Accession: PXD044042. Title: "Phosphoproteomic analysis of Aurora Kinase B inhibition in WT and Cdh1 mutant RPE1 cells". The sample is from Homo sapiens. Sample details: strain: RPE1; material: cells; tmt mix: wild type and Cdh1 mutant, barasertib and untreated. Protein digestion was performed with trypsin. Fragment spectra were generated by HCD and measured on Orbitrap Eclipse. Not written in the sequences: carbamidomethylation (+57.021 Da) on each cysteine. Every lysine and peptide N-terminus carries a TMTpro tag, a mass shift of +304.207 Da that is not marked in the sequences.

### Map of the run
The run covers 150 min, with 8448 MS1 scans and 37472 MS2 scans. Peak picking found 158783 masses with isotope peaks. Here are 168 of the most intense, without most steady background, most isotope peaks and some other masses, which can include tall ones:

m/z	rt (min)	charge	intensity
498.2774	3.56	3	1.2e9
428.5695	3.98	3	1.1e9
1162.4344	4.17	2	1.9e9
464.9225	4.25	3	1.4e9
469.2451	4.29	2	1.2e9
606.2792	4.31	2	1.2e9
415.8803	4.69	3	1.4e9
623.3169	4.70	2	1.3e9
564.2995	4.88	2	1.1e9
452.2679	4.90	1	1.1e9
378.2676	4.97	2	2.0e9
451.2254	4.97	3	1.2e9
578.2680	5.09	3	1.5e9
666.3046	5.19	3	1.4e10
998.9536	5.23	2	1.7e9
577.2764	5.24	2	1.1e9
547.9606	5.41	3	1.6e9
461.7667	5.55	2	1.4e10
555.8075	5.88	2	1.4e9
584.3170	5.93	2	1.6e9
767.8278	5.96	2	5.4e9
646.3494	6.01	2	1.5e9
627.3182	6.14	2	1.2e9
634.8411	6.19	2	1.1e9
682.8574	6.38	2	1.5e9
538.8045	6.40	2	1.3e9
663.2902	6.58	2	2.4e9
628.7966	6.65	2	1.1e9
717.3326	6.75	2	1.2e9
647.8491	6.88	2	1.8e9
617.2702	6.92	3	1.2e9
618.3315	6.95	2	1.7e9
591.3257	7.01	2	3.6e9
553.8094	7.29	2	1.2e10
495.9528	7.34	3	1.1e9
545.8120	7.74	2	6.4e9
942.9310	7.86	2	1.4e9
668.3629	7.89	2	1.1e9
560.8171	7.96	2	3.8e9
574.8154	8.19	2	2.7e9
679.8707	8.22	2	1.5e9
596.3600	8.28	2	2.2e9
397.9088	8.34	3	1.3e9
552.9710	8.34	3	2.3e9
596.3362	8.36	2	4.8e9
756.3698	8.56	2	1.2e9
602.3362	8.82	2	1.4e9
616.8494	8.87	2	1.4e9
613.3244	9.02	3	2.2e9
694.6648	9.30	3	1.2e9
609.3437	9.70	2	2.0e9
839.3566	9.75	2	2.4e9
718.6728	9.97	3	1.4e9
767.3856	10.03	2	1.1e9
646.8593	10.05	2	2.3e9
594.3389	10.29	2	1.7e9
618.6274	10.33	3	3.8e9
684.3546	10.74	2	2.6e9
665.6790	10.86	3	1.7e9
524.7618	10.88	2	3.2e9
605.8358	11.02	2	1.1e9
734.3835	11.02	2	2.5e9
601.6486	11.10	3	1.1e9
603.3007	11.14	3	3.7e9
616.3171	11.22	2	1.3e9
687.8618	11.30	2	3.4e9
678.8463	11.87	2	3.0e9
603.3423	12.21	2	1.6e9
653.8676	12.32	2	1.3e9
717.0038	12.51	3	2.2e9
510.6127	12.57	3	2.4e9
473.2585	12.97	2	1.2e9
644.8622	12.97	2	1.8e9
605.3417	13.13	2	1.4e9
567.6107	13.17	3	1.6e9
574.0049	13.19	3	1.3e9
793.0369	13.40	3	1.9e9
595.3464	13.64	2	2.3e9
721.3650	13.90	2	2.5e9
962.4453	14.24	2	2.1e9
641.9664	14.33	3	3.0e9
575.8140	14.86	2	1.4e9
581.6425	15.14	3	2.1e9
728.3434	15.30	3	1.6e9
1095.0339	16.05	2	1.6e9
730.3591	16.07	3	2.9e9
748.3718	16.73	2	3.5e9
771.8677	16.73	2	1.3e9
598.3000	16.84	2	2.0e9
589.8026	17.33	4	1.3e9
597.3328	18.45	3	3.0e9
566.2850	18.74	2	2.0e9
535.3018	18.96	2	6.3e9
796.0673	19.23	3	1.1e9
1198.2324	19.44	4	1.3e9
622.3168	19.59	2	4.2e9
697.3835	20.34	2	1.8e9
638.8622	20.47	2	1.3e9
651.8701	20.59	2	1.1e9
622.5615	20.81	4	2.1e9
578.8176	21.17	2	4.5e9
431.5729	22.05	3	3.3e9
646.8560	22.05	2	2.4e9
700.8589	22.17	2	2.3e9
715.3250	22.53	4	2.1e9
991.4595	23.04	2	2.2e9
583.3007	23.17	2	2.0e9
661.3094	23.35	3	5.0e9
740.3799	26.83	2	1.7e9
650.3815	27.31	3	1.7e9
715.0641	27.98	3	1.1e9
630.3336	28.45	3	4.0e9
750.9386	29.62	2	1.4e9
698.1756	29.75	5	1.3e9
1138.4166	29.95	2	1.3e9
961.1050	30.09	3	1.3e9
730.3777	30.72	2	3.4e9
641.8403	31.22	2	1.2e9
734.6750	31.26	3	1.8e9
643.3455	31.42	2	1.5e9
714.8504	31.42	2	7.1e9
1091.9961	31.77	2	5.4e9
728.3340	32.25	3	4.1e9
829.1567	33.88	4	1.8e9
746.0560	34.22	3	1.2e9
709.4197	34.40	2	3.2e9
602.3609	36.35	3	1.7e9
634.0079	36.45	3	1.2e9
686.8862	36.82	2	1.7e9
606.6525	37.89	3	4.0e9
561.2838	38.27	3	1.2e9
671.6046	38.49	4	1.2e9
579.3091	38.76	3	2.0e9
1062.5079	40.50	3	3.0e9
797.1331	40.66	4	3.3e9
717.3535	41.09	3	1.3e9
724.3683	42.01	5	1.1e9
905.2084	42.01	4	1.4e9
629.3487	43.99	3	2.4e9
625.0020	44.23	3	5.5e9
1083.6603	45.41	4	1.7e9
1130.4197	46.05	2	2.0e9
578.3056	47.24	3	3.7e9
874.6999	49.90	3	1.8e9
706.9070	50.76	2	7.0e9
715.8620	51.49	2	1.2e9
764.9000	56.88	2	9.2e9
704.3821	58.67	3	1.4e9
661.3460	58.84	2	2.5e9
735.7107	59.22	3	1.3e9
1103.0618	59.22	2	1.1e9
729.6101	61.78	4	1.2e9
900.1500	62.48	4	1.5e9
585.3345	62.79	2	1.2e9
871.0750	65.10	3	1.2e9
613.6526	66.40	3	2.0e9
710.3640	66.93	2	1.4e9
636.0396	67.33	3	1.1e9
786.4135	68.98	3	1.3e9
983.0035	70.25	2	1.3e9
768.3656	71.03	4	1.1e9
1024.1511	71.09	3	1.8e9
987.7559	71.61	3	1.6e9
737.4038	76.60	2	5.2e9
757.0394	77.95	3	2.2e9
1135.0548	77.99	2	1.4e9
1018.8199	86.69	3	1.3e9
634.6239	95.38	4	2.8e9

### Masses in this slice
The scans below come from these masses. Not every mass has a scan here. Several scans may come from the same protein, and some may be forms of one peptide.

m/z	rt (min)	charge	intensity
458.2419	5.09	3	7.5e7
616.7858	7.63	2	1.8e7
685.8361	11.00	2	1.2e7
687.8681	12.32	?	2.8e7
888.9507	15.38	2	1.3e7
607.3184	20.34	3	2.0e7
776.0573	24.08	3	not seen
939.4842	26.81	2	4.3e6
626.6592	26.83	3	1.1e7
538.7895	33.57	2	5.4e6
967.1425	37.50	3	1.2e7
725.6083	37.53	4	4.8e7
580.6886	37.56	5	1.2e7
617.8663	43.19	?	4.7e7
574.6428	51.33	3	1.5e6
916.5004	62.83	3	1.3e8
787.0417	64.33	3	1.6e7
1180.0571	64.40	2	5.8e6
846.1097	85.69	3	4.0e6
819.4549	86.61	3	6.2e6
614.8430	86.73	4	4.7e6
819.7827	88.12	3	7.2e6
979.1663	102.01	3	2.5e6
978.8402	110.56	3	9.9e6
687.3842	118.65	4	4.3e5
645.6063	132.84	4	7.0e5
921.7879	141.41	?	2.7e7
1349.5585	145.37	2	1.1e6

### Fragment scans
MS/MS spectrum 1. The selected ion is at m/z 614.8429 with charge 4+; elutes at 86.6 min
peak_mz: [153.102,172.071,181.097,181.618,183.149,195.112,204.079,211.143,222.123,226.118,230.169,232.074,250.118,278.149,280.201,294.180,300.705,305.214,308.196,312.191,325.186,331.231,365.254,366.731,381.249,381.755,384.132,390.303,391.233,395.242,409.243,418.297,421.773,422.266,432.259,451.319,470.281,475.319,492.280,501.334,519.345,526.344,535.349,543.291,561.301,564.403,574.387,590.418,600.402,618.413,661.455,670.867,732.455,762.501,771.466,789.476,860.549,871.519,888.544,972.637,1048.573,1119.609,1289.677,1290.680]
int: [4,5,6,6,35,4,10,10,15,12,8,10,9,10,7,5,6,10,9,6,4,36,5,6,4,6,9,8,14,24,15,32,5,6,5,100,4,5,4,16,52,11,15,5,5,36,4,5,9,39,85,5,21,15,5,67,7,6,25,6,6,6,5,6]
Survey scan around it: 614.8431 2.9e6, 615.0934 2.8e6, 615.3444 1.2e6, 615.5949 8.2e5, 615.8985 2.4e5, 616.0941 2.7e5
What it could be:
1. LTVNGVCAST(ph)PPLTPIK	medium, 65%
2. LTVNGVCAS(ph)TPPLTPIK	very low, 35%
Localization is not certain.
Annotated peaks, taking the likeliest candidate: 451.319 = y1, 661.455 = y3, 789.476 = b5, 519.345 = b2, 618.413 = b3, 564.403 = y2, 331.231 = y3²⁺, 183.149 = int. PL-CO, 418.297 = b1, 888.544 = b6, 732.455 = b4, 501.334 = b2-H2O, 409.243 = int. PPLT, 762.501 = y4, 535.349 = y7²⁺, 526.344 = y7-H2O²⁺, 232.074 = int. CA, 211.143 = int. PL, 305.214 = tag ion, 204.079 = int. CA-CO, 308.196 = int. PPL, 600.402 = b3-H2O, 390.303 = a1, 860.549 = a6, 312.191 = int. PLT, 972.637 = y6, 871.519 = b6-NH3, 1048.573 = b7, 1290.680 = b10-H3PO4+i, 1119.609 = b8, 381.755 = y4²⁺, 1289.677 = b10-H3PO4, 590.418 = a3, 294.180 = int. PLT-H2O, 172.071 = int. NG, 771.466 = b5-H2O, 195.112 = int. PP

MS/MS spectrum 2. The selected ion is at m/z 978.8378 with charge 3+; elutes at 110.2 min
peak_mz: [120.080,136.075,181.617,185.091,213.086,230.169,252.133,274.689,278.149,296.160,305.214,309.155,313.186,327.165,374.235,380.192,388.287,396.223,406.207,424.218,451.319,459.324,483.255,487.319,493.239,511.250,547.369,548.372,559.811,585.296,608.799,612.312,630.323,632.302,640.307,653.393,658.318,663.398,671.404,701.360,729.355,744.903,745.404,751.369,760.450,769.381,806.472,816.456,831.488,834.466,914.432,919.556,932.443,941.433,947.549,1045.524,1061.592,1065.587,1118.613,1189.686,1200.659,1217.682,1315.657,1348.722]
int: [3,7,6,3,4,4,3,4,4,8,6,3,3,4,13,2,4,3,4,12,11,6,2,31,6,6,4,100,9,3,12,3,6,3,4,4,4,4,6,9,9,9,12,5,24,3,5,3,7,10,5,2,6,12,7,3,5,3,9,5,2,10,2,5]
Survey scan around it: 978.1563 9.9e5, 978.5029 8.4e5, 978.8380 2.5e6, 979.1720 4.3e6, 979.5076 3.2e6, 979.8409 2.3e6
What it could be:
1. S(ph)LPSYLNGVMPPTQSFAPDPK	high, 99%
Annotated peaks: 548.372 = y2, 487.319 = b2-H3PO4, 760.450 = y4, 424.218 = int. PPTQ, 745.404 = y11²⁺+i, 451.319 = y1, 1217.682 = b9-H3PO4, 834.466 = b5-H3PO4, 1118.613 = b8-H3PO4, 744.903 = y11²⁺, 296.160 = int. PPT, 831.488 = y5, 136.075 = immonium Y, 947.549 = b6-H3PO4, 511.250 = int. PPTQS, 305.214 = tag ion, 671.404 = b4-H3PO4, 932.443 = b5, 914.432 = b5-H2O, 1348.722 = b10-H3PO4, 1061.592 = b7-H3PO4, 751.369 = b4-H2O, 658.318 = int. PPTQSF, 213.086 = int. PD, 274.689 = y2²⁺, 327.165 = int. PTQ, 663.398 = y3, 278.149 = int. PPT-H2O, 632.302 = int. PSYLNG, 185.091 = int. PS, 120.080 = immonium F, 1045.524 = b6, 585.296 = b2, 769.381 = b4, 1065.587 = y7, 309.155 = int. PTQ-H2O, 1315.657 = b9

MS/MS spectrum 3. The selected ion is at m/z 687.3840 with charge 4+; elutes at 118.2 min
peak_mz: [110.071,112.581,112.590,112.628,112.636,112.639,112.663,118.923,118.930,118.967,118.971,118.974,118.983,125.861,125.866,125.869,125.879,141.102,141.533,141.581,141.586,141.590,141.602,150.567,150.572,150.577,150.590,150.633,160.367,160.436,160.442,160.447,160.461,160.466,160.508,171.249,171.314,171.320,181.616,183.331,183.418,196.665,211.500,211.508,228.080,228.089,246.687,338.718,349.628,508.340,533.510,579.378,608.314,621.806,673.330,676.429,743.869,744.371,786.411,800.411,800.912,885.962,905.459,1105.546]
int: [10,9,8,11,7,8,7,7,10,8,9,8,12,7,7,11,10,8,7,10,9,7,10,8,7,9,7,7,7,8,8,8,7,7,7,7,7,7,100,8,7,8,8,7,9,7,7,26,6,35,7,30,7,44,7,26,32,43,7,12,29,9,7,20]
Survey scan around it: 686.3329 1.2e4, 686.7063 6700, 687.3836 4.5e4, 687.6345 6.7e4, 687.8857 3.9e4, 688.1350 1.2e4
What it could be:
1. DEGWLAEHMLILGITSPAGK	fairly high, 90%
Annotated peaks: 621.806 = b8²⁺, 744.371 = b10²⁺+i, 508.340 = y2, 743.869 = b10²⁺, 579.378 = y3, 338.718 = y4²⁺, 676.429 = y4, 1105.546 = b7, 800.411 = b11²⁺, 110.071 = immonium H, 905.459 = b5

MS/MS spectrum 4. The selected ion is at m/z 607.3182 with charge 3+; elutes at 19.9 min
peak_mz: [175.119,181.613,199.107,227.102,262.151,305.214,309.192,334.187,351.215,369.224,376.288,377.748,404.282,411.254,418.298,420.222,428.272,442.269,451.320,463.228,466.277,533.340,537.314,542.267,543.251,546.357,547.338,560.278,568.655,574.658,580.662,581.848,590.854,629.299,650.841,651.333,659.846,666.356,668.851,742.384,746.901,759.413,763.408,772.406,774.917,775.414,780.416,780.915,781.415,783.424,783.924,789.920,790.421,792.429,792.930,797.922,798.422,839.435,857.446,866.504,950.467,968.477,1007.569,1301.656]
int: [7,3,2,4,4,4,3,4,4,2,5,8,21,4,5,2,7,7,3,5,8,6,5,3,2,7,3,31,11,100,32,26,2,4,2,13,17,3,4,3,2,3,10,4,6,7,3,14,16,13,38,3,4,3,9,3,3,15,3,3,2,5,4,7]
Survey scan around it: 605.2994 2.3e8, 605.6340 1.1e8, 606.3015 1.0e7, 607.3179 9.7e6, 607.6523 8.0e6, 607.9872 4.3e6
What it could be:
1. VPPREPLS(ph)PSNSR	high, 99%
Annotated peaks: 574.658 = p-H3PO4³⁺, 560.278 = y5, 581.848 = b8-H3PO4²⁺, 404.282 = b1, 659.846 = y12-H3PO4²⁺, 839.435 = y8-H3PO4, 377.748 = b4²⁺, 442.269 = b5²⁺, 175.119 = y1, 968.477 = y9-H3PO4, 463.228 = y4, 376.288 = a1, 262.151 = y2, 305.214 = tag ion, 351.215 = int. PPR, 227.102 = int. EP, 629.299 = y6-H3PO4, 547.338 = b7²⁺, 542.267 = y5-H2O, 742.384 = y7-H3PO4, 866.504 = b5-NH3, 199.107 = int. EP-CO, 543.251 = y5-NH3, 420.222 = y8-H3PO4²⁺

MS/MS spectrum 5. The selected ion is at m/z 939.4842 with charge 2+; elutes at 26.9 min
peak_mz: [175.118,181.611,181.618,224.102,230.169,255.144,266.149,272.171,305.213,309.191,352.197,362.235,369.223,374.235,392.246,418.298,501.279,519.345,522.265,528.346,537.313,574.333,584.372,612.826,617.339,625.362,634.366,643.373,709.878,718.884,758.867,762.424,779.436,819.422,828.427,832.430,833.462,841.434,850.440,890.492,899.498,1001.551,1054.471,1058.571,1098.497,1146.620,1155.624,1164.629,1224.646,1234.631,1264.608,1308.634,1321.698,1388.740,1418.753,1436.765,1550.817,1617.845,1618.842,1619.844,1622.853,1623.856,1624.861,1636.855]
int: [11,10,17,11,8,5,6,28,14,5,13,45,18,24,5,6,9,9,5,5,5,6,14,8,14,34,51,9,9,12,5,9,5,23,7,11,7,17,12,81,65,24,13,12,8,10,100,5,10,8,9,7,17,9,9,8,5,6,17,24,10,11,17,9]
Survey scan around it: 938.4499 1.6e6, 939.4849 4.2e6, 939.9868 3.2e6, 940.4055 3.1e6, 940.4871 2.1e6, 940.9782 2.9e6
What it could be:
1. GPPS(ph)PGPAAQPPAPPR	high, 99%
Annotated peaks: 1155.624 = y12, 890.492 = p-H3PO4²⁺, 634.366 = y6, 362.235 = b1, 625.362 = b4-H3PO4, 272.171 = y2, 1001.551 = y10, 369.223 = y3, 1321.698 = y14-H3PO4, 305.213 = tag ion, 617.339 = y6-NH3, 352.197 = y3-NH3, 1058.571 = y11, 175.118 = y1, 1146.620 = b10-H3PO4, 1224.646 = y13-H3PO4, 1418.753 = y15-H3PO4, 709.878 = y15-H3PO4²⁺, 762.424 = y7, 501.279 = y10²⁺, 612.826 = y13-H3PO4²⁺, 833.462 = y8, 266.149 = int. PPA, 255.144 = y2-NH3, 779.436 = b6-H3PO4, 758.867 = y15²⁺, 537.313 = y5, 522.265 = int. PGPAAQ, 528.346 = a3

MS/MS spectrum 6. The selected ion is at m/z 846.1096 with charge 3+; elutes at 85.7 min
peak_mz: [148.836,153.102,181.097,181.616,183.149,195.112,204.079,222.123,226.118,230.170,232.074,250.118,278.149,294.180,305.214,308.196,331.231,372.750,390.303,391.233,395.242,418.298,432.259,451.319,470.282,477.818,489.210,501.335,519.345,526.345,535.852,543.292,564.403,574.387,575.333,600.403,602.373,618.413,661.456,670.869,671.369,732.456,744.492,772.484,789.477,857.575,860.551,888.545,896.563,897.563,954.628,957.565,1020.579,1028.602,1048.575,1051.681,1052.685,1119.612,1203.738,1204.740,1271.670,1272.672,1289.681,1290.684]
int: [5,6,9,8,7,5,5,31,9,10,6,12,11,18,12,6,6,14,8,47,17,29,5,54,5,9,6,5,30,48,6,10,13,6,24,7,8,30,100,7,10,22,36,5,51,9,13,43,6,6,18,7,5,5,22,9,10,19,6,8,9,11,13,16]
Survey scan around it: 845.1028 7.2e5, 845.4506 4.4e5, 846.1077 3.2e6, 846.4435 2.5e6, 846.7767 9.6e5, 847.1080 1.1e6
What it could be:
1. LTVNGVCAST(ph)PPLT(ph)PIK	medium, 65%
2. LTVNGVCAS(ph)TPPLT(ph)PIK	very low, 35%
Localization is not certain.
Annotated peaks, taking the likeliest candidate: 661.456 = y3, 451.319 = y1, 789.477 = b5, 526.345 = y7-H3PO4²⁺, 888.545 = b6, 744.492 = y4-H3PO4, 519.345 = b2, 618.413 = b3, 418.298 = b1, 575.333 = y7²⁺, 732.456 = b4, 1048.575 = b7, 1119.612 = b8, 954.628 = y6-H3PO4, 1290.684 = b10-H3PO4+i, 372.750 = y4-H3PO4²⁺, 1289.681 = b10-H3PO4, 860.551 = a6, 564.403 = y2, 305.214 = tag ion, 1052.685 = y7-H3PO4+i, 1051.681 = y7-H3PO4, 857.575 = y5-H3PO4, 477.818 = y6-H3PO4²⁺, 390.303 = a1, 600.403 = b3-H2O, 489.210 = int. T(ph)PPL, 308.196 = int. PPL, 331.231 = y3²⁺, 232.074 = int. CA, 204.079 = int. CA-CO, 1020.579 = a7, 195.112 = int. PP, 501.335 = b2-H2O

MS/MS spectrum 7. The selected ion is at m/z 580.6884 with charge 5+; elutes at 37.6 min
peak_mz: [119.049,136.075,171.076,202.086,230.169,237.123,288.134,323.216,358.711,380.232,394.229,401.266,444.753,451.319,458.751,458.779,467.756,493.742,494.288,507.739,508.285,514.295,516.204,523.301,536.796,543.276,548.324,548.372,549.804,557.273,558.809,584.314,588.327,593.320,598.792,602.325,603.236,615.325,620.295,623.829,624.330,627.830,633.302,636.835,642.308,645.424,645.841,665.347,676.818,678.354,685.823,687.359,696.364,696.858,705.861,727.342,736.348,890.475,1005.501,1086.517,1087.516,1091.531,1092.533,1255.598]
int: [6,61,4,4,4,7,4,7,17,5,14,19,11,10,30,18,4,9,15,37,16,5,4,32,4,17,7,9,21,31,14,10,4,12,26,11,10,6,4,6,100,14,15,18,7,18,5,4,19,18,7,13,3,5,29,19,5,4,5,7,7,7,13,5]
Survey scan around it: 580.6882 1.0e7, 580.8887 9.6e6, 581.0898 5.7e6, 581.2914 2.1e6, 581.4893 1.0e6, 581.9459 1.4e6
What it could be:
1. RWS(ph)AEVTSSTYSDEDRPPK	high, 99%
Annotated peaks: 624.330 = y8²⁺, 136.075 = immonium Y, 507.739 = b5²⁺, 523.301 = y6²⁺, 557.273 = b6²⁺, 458.751 = b5-H3PO4²⁺, 705.861 = y9²⁺, 598.792 = b7-H2O²⁺, 401.266 = y4²⁺, 458.779 = y5²⁺, 645.424 = y3, 358.711 = b3-H3PO4²⁺, 508.285 = b6-H3PO4²⁺, 394.229 = b4-H3PO4²⁺, 558.809 = b7-H3PO4²⁺, 602.325 = b8-H3PO4²⁺, 451.319 = y1, 548.372 = y2, 323.216 = y3²⁺, 685.823 = b9-H2O²⁺, 642.308 = b8-H2O²⁺, 615.325 = y8-H2O²⁺, 736.348 = b10-H2O²⁺, 696.858 = y9-H2O²⁺, 645.841 = b9-H3PO4²⁺, 514.295 = y6-H2O²⁺, 516.204 = int. DEDR, 696.364 = b10-H3PO4²⁺

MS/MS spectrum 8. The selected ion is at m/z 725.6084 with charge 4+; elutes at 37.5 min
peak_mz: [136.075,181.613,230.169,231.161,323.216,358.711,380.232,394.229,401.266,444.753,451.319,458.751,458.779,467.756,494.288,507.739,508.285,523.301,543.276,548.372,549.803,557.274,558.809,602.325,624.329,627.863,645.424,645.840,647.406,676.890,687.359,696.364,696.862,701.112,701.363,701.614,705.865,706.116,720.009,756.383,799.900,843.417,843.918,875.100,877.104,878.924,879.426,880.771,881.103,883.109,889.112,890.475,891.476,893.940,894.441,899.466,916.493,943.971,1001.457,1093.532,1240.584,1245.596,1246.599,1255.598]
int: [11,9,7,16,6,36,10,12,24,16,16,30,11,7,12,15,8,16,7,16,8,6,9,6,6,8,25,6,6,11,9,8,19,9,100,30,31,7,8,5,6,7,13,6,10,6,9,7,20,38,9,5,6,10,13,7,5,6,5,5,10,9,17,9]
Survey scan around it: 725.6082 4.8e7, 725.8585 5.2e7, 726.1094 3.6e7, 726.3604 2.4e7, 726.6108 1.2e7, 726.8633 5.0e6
The same neutral mass as scan 7, at another charge and at about the same time. Recurring here: that scan's y2, y3, y3²⁺, y4²⁺, y5²⁺, y6²⁺, y8²⁺ and y9²⁺.
What it could be:
1. RWS(ph)AEVTSSTYSDEDRPPK	high, 99%
Annotated peaks: 358.711 = b3-H3PO4²⁺, 705.865 = y9²⁺, 458.751 = b5-H3PO4²⁺, 645.424 = y3, 401.266 = y4²⁺, 696.862 = y9-H2O²⁺, 451.319 = y1, 523.301 = y6²⁺, 231.161 = b1²⁺, 548.372 = y2, 507.739 = b5²⁺, 894.441 = y13²⁺+i, 843.918 = y12²⁺+i, 394.229 = b4-H3PO4²⁺, 458.779 = y5²⁺, 136.075 = immonium Y, 893.940 = y13²⁺, 558.809 = b7-H3PO4²⁺, 879.426 = b13-H3PO4²⁺+i, 701.112 = p-H3PO4⁴⁺, 508.285 = b6-H3PO4²⁺, 696.364 = b10-H3PO4²⁺, 843.417 = y12²⁺, 323.216 = y3²⁺, 602.325 = b8-H3PO4²⁺, 878.924 = b13-H3PO4²⁺, 645.840 = b9-H3PO4²⁺, 557.274 = b6²⁺, 624.329 = y8²⁺, 799.900 = y11²⁺, 916.493 = b5-H3PO4, 756.383 = y10²⁺

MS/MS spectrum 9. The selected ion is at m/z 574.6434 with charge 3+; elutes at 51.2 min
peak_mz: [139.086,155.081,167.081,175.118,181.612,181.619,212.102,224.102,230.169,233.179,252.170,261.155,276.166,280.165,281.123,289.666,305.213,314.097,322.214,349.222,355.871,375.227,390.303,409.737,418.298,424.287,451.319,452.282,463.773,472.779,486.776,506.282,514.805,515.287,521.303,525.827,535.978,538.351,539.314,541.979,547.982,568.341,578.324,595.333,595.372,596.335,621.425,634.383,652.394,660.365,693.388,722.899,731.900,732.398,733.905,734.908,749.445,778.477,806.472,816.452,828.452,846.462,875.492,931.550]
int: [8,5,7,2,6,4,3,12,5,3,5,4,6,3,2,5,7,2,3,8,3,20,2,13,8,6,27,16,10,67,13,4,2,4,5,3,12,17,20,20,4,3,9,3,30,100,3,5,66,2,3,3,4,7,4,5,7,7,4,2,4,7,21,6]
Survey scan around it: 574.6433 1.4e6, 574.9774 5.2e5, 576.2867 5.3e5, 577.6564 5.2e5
What it could be: unknown

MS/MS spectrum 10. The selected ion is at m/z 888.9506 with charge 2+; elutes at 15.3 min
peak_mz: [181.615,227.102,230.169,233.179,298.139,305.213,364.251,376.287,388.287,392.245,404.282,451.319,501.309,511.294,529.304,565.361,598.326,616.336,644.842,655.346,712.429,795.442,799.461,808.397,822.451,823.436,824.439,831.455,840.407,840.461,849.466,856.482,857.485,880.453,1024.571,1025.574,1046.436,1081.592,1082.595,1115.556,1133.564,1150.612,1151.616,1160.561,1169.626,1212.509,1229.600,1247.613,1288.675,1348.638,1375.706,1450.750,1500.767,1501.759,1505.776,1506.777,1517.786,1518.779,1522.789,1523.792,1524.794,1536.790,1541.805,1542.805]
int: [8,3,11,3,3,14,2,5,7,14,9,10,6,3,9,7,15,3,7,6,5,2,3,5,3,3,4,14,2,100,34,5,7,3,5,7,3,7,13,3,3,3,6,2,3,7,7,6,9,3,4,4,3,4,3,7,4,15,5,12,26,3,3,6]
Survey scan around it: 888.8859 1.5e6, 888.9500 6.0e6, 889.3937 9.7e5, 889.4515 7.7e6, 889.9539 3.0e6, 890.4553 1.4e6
What it could be:
1. SHS(ph)GPAGSFNK	high, 99%
Annotated peaks: 598.326 = b3-H3PO4, 392.245 = b1, 305.213 = tag ion, 451.319 = y1, 529.304 = b2, 1081.592 = y8, 565.361 = y2, 655.346 = b4-H3PO4, 501.309 = a2, 856.482 = y5, 712.429 = y3, 1024.571 = y7, 1150.612 = y9-H3PO4, 799.461 = y4, 823.436 = b6-H3PO4, 511.294 = b2-H2O, 364.251 = a1

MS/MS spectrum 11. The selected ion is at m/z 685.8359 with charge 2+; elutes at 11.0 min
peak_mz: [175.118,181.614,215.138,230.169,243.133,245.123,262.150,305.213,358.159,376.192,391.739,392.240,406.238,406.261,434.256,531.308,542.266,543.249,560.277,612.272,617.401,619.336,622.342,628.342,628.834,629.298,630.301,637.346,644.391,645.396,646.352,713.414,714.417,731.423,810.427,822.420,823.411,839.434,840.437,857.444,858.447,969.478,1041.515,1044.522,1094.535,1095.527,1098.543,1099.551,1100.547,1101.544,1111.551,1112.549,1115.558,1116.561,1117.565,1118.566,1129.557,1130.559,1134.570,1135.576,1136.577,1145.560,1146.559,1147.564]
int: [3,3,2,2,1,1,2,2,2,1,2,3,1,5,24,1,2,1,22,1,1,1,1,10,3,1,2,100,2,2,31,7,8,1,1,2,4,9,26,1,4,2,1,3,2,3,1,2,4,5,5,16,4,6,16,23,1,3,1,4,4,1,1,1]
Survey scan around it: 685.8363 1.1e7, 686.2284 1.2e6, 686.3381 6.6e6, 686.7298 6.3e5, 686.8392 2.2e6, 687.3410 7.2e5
Against scan 4, the neutral mass is about 449.28 Da lighter. The peaks in common include that scan's y1, y2 and y5.
What it could be:
1. EPLS(ph)PSNSR	high, 98%
Annotated peaks: 434.256 = b1, 560.277 = y5, 839.434 = y8-H3PO4, 713.414 = b4-H3PO4, 406.261 = a1, 175.118 = y1, 262.150 = y2, 542.266 = y5-H2O, 305.213 = tag ion, 644.391 = b3, 376.192 = y3, 629.298 = y6-H3PO4, 543.249 = y5-NH3, 245.123 = y2-NH3, 531.308 = b2

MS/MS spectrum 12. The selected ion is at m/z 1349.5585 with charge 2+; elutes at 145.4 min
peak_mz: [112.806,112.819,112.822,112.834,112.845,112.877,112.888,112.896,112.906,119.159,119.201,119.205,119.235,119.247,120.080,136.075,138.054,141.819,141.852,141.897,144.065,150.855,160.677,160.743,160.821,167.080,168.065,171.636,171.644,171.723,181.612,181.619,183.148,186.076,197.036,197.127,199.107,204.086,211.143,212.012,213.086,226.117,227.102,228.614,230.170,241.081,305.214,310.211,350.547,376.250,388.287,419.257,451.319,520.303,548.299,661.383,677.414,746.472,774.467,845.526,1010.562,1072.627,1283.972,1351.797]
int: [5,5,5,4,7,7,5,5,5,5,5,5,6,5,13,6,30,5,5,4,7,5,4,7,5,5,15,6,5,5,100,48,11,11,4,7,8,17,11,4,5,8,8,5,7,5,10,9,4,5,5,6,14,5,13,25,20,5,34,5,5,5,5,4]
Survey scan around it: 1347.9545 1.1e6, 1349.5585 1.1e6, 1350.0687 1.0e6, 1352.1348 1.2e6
What it could be: no peptide assigned

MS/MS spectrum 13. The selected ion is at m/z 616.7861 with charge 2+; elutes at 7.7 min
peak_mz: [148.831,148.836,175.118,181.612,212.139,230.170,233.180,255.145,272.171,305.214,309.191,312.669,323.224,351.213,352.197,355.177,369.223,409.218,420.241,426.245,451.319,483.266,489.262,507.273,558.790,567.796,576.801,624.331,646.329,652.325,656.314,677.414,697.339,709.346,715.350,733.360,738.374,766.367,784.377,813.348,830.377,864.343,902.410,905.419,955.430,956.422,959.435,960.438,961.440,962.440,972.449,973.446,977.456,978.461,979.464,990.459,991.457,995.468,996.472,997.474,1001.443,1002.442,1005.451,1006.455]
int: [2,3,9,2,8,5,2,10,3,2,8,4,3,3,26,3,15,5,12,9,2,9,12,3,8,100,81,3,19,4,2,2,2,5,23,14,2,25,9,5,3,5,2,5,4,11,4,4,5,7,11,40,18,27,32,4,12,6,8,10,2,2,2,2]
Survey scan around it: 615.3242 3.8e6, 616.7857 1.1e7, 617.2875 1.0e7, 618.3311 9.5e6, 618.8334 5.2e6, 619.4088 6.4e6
What it could be:
1. DS(ph)YGGPPR	high, 99%
Annotated peaks: 567.796 = p-H3PO4²⁺, 352.197 = y3-NH3, 766.367 = b5-H3PO4, 715.350 = y7-H3PO4, 646.329 = y6, 369.223 = y3, 489.262 = b2-H3PO4, 420.241 = b1, 255.145 = y2-NH3, 175.118 = y1, 426.245 = y4, 483.266 = y5, 409.218 = y4-NH3, 864.343 = b5, 709.346 = b4-H3PO4, 652.325 = b3-H3PO4, 272.171 = y2, 351.213 = y3-H2O, 305.214 = tag ion

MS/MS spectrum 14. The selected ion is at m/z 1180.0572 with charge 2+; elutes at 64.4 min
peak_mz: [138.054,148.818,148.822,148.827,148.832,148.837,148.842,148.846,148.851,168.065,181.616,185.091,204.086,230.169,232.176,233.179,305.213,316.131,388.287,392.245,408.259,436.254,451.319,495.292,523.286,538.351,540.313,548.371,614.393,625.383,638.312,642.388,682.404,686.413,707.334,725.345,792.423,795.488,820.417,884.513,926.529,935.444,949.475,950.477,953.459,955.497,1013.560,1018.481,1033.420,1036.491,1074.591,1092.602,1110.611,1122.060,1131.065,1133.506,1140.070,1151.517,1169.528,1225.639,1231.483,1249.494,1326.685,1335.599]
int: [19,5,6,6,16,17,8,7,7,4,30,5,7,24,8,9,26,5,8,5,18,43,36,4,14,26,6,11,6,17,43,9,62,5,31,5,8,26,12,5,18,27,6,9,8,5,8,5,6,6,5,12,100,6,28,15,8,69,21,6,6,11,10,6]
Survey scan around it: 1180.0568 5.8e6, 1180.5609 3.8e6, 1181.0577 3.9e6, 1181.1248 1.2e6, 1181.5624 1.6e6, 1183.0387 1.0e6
What it could be:
1. MSDS(ph)LDTDPSMLGSSK	high, 98%
Annotated peaks: 1110.611 = y8, 1151.517 = b8-H3PO4, 682.404 = y4, 436.254 = b1, 638.312 = b3, 451.319 = y1, 707.334 = b4-H3PO4, 1131.065 = p-H3PO4²⁺, 935.444 = b6-H3PO4, 795.488 = y5, 305.213 = tag ion, 538.351 = y2, 408.259 = a1, 926.529 = y6, 625.383 = y3, 523.286 = b2, 1092.602 = y8-H2O, 820.417 = b5-H3PO4, 1249.494 = b8, 1326.685 = y10, 1013.560 = y7, 1036.491 = b7-H3PO4, 1335.599 = b10-H3PO4, 1033.420 = b6, 1225.639 = y9, 1231.483 = b8-H2O, 316.131 = int. PSM, 185.091 = int. PS, 495.292 = a2

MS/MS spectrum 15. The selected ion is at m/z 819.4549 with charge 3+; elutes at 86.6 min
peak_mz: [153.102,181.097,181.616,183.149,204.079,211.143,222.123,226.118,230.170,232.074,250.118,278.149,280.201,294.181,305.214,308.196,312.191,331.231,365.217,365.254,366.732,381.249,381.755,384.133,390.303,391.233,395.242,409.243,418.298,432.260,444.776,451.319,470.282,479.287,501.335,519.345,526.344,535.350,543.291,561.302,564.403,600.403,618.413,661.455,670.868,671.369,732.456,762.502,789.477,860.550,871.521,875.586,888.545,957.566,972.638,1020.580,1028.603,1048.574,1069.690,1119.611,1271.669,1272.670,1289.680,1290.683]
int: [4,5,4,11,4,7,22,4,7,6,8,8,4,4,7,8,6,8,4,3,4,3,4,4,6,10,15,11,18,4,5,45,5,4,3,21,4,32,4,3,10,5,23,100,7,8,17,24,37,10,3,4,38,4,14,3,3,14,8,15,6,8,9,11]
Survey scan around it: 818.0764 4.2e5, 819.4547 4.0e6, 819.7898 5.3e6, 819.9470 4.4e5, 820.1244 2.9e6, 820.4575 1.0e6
What it could be:
1. LTVNGVCAST(ph)PPLTPIK	medium, 70%
2. LTVNGVCAS(ph)TPPLTPIK	very low, 25%
Localization is not certain.
Annotated peaks, taking the likeliest candidate: 661.455 = y3, 451.319 = y1, 888.545 = b6, 789.477 = b5, 535.350 = y7²⁺, 762.502 = y4, 618.413 = b3, 519.345 = b2, 418.298 = b1, 732.456 = b4, 1119.611 = b8, 972.638 = y6, 1048.574 = b7, 409.243 = int. PPLT, 183.149 = int. PL-CO, 1290.683 = b10-H3PO4+i, 564.403 = y2, 860.550 = a6, 1289.680 = b10-H3PO4, 1069.690 = y7, 308.196 = int. PPL, 331.231 = y3²⁺, 211.143 = int. PL, 305.214 = tag ion, 232.074 = int. CA, 312.191 = int. PLT, 390.303 = a1, 600.403 = b3-H2O, 875.586 = y5, 526.344 = y7-H2O²⁺, 204.079 = int. CA-CO, 294.181 = int. PLT-H2O, 381.755 = y4²⁺, 1020.580 = a7, 871.521 = b6-NH3, 501.335 = b2-H2O

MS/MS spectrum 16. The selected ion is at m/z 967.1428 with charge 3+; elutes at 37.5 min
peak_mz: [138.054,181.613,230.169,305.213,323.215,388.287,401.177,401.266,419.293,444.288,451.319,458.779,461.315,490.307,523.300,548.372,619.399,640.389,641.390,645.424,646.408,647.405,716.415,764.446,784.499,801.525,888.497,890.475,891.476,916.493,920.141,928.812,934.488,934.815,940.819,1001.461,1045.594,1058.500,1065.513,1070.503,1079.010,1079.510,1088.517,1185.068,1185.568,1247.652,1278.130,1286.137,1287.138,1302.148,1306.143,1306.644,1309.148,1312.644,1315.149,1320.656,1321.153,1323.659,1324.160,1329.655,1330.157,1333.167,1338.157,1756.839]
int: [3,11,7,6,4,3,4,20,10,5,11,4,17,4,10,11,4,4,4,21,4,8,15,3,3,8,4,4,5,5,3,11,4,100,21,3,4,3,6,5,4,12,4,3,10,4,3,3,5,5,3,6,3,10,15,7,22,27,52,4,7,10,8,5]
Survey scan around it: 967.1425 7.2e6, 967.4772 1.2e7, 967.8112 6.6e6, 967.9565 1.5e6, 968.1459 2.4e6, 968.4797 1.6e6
Same neutral mass as scan 7, at another charge and at about the same time. Shared peaks include that scan's y1, y2, y3, y3²⁺, y4²⁺, y5²⁺ and y6²⁺.
What it could be:
1. RWS(ph)AEVTSSTYSDEDRPPK	medium, 75%
2. RWSAEVTSS(ph)TYSDEDRPPK	very low, 5%
3. RWSAEVTS(ph)STYSDEDRPPK	very low, 5%
4. RWSAEVT(ph)SSTYSDEDRPPK	very low, 5%
Localization is not certain.
Annotated peaks, taking the likeliest candidate: 645.424 = y3, 401.266 = y4²⁺, 461.315 = b1, 716.415 = b3-H3PO4, 548.372 = y2, 451.319 = y1, 523.300 = y6²⁺, 801.525 = y4, 305.213 = tag ion, 916.493 = b5-H3PO4, 1756.839 = b13-H3PO4, 458.779 = y5²⁺, 1079.010 = b16-H3PO4²⁺, 1247.652 = y8, 619.399 = a2, 323.215 = y3²⁺, 401.177 = int. EDR, 1045.594 = y6, 934.488 = p-H3PO4³⁺, 784.499 = y4-NH3

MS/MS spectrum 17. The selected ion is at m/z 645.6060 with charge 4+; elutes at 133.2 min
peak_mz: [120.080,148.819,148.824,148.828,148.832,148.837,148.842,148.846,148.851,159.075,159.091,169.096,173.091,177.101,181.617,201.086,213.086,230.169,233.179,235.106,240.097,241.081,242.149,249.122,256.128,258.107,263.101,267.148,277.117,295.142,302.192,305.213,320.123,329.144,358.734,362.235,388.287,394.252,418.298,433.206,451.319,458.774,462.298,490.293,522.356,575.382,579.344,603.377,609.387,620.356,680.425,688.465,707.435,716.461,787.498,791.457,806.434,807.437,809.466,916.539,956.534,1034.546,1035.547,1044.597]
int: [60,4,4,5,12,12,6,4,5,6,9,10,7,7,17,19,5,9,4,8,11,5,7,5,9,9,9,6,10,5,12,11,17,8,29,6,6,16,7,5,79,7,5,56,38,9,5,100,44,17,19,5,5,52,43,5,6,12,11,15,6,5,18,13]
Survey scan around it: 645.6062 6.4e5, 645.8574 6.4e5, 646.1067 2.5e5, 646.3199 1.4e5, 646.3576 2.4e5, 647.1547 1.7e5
What it could be:
1. GQLLAEQLGFDFFEASAK	high, 99%
Annotated peaks: 603.377 = b3, 451.319 = y1, 120.080 = immonium F, 490.293 = b2, 716.461 = b4, 609.387 = y3, 787.498 = b5, 522.356 = y2, 680.425 = y4, 201.086 = int. AE, 320.123 = int. GFD, 916.539 = b6, 1044.597 = b7, 305.213 = tag ion, 809.466 = y5, 240.097 = int. EQ-H2O, 277.117 = int. FE, 263.101 = int. FD, 258.107 = int. EQ, 575.382 = a3, 235.106 = int. FD-CO, 329.144 = int. AEQ, 173.091 = int. AE-CO, 242.149 = int. QL, 362.235 = b1, 159.075 = int. AS, 267.148 = int. FF-CO, 956.534 = y6, 433.206 = int. LGFD, 249.122 = int. FE-CO, 791.457 = y5-H2O, 462.298 = a2, 688.465 = a4, 295.142 = int. FF

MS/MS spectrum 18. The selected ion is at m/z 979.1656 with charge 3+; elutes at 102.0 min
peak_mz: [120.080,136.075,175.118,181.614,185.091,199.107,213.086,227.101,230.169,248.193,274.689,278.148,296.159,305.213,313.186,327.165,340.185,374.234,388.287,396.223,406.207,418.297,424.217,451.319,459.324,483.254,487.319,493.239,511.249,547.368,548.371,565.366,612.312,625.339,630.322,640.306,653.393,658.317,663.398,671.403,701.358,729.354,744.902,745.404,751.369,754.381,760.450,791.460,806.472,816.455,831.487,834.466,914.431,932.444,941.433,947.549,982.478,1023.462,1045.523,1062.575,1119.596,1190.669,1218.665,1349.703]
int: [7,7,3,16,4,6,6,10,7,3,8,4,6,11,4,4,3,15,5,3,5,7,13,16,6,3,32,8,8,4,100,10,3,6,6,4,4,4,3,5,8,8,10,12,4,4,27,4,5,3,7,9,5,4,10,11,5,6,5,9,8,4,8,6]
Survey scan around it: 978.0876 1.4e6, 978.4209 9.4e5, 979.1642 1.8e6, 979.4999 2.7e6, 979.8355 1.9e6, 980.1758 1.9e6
Relative to scan 2, the neutral mass is about 0.98 Da heavier. Shared peaks include that scan's b6, y1, y2, y2²⁺, y3, y4, y5 and y11²⁺.
What it could be:
1. SLPS(ph)YLN(deam)GVMPPTQSFAPDPK	fairly high, 90%
Annotated peaks: 548.371 = y2, 487.319 = b2-H2O, 760.450 = y4, 451.319 = y1, 424.217 = int. PPTQ, 745.404 = y11²⁺+i, 305.213 = tag ion, 947.549 = b6-H3PO4, 744.902 = y11²⁺, 834.466 = b5-H3PO4, 1062.575 = b7-H3PO4, 1218.665 = b9-H3PO4, 511.249 = int. PPTQS, 1119.596 = b8-H3PO4, 274.689 = y2²⁺, 120.080 = immonium F, 136.075 = immonium Y, 831.487 = y5, 213.086 = int. PD, 1349.703 = b10-H3PO4, 199.107 = int. PT, 296.159 = int. PPT, 671.403 = b4-H3PO4, 1045.523 = b6, 914.431 = b5-H2O, 185.091 = int. PD-CO, 327.165 = int. PTQ, 278.148 = int. PPT-H2O, 658.317 = int. PPTQSF, 751.369 = b4-H2O, 932.444 = b5, 663.398 = y3

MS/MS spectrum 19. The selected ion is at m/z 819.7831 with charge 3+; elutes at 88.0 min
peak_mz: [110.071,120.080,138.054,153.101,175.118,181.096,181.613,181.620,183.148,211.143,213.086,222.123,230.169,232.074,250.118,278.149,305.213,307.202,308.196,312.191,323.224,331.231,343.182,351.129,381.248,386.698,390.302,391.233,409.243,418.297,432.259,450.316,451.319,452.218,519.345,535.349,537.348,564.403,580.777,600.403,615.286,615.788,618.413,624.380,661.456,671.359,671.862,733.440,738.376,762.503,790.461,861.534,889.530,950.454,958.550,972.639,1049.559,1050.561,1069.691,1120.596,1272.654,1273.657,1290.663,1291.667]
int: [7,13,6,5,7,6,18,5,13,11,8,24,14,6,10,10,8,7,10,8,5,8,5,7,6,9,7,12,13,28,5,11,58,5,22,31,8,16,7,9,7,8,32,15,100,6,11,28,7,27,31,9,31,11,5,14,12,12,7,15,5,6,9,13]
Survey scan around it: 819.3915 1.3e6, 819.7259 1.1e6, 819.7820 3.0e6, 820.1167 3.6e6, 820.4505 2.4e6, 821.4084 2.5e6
What it could be:
1. LTVN(deam)GVCAS(ph)TPPLTPIK	fairly high, 85%
2. anything else	very low, 15%
Annotated peaks: 661.456 = y3, 451.319 = y1, 618.413 = b3, 790.461 = b5, 535.349 = y7²⁺, 889.530 = b6, 733.440 = b4, 418.297 = b1, 762.503 = y4, 519.345 = b2, 564.403 = y2, 1120.596 = b8, 972.639 = y6, 183.148 = int. PL-CO, 1291.667 = b10-H3PO4+i, 409.243 = int. TPPL, 1050.561 = b7+i, 1049.559 = b7, 211.143 = int. PL, 308.196 = int. PPL, 600.403 = b3-H2O, 1290.663 = b10-H3PO4, 861.534 = a6, 305.213 = tag ion, 331.231 = y3²⁺, 312.191 = int. PLT, 1069.691 = y7, 390.302 = a1, 232.074 = int. CA

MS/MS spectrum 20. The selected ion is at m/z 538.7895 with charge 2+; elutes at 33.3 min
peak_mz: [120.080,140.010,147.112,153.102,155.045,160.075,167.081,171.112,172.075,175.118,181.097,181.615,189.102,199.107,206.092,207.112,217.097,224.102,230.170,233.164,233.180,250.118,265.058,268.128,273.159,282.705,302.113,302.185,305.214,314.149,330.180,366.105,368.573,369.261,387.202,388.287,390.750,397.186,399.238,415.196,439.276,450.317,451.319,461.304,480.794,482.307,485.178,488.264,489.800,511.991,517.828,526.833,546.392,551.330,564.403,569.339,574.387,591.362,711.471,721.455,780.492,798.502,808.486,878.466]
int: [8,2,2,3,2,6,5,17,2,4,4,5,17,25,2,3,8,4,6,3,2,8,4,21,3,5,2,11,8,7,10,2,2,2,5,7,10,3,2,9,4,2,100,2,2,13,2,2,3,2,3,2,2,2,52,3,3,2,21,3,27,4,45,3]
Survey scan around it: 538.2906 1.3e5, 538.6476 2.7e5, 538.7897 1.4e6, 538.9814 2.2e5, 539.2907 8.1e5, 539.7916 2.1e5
What it could be: unidentified

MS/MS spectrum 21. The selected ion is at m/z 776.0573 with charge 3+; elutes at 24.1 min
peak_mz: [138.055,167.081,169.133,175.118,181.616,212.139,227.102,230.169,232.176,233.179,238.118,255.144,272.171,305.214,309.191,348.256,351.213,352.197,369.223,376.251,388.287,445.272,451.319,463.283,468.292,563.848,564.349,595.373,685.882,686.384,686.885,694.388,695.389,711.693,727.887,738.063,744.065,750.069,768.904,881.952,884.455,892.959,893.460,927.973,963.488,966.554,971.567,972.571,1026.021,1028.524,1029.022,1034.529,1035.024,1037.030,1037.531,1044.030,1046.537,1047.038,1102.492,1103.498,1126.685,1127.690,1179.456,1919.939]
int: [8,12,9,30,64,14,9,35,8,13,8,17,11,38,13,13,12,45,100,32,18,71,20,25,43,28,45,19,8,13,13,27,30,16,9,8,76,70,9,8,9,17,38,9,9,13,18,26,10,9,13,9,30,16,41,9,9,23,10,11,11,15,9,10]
What it could be:
1. ASPNS(ph)DEDKPEVPPR	medium, 70%
2. AS(ph)PNSDEDKPEVPPR	very low, 25%
Localization is not certain.
Annotated peaks, taking the likeliest candidate: 369.223 = y3, 445.272 = b2-H2O, 352.197 = y3-NH3, 468.292 = y4, 305.214 = tag ion, 376.251 = b1, 175.118 = y1, 563.848 = y7²⁺, 694.388 = y6, 463.283 = b2, 255.144 = y2-NH3, 1127.690 = y7+i, 686.885 = y9²⁺+2i, 686.384 = y9²⁺+i, 348.256 = a1, 351.213 = y3-H2O, 1103.498 = b8-H3PO4+i, 272.171 = y2, 1126.685 = y7, 1102.492 = b8-H3PO4, 685.882 = y9²⁺

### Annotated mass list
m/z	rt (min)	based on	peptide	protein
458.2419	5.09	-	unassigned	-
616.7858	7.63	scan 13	DS(ph)YGGPPR	RBMX (or a close relative)
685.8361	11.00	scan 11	EPLS(ph)PSNSR	ERRFI1
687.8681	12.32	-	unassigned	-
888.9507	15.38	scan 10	SHS(ph)GPAGSFNK	ERRFI1
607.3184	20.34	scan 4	VPPREPLS(ph)PSNSR	ERRFI1
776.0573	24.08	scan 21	ASPNS(ph)DEDKPEVPPR (site uncertain)	ERRFI1
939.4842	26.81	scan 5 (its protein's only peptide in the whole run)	GPPS(ph)PGPAAQPPAPPR	SELENON (rests on one peptide)
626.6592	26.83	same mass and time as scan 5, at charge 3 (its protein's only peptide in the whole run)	GPPS(ph)PGPAAQPPAPPR	SELENON (rests on one peptide)
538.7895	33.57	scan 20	unassigned	-
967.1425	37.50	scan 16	RWS(ph)AEVTSSTYSDEDRPPK (site uncertain)	ERRFI1
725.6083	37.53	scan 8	RWS(ph)AEVTSSTYSDEDRPPK	ERRFI1
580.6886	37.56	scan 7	RWS(ph)AEVTSSTYSDEDRPPK	ERRFI1
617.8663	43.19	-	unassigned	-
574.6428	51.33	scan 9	unassigned	-
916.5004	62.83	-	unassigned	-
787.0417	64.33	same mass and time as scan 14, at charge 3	MSDS(ph)LDTDPSMLGSSK	RAB3B
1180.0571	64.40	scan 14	MSDS(ph)LDTDPSMLGSSK	RAB3B
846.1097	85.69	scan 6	LTVNGVCAST(ph)PPLT(ph)PIK (site uncertain)	ERRFI1
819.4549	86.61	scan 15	LTVNGVCAST(ph)PPLTPIK (site uncertain)	ERRFI1
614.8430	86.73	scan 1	LTVNGVCAST(ph)PPLTPIK (site uncertain)	ERRFI1
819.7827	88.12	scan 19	LTVN(deam)GVCAS(ph)TPPLTPIK	ERRFI1
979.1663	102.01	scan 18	SLPS(ph)YLN(deam)GVMPPTQSFAPDPK	ERRFI1
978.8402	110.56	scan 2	S(ph)LPSYLNGVMPPTQSFAPDPK	ERRFI1
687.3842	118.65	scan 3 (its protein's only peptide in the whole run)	DEGWLAEHMLILGITSPAGK	PCK2 (rests on one peptide)
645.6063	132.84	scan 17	GQLLAEQLGFDFFEASAK	RAB3B
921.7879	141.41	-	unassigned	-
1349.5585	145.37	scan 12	unassigned	-

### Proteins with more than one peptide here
- Scans 1, 2, 4, 6, 7, 8, 10, 11, 15, 16, 18, 19 and 21: 7 peptides of ERBB receptor feedback inhibitor 1 (ERRFI1, Q9UJM3). These scans cover residues 118-134, 249-259, 272-286, 300-331 and 337-357 of its 462 residues.
- Scans 14 and 17: 2 peptides of Ras-related protein Rab-3B (RAB3B, P20337). These scans cover residues 150-167 and 187-202 of its 219 residues.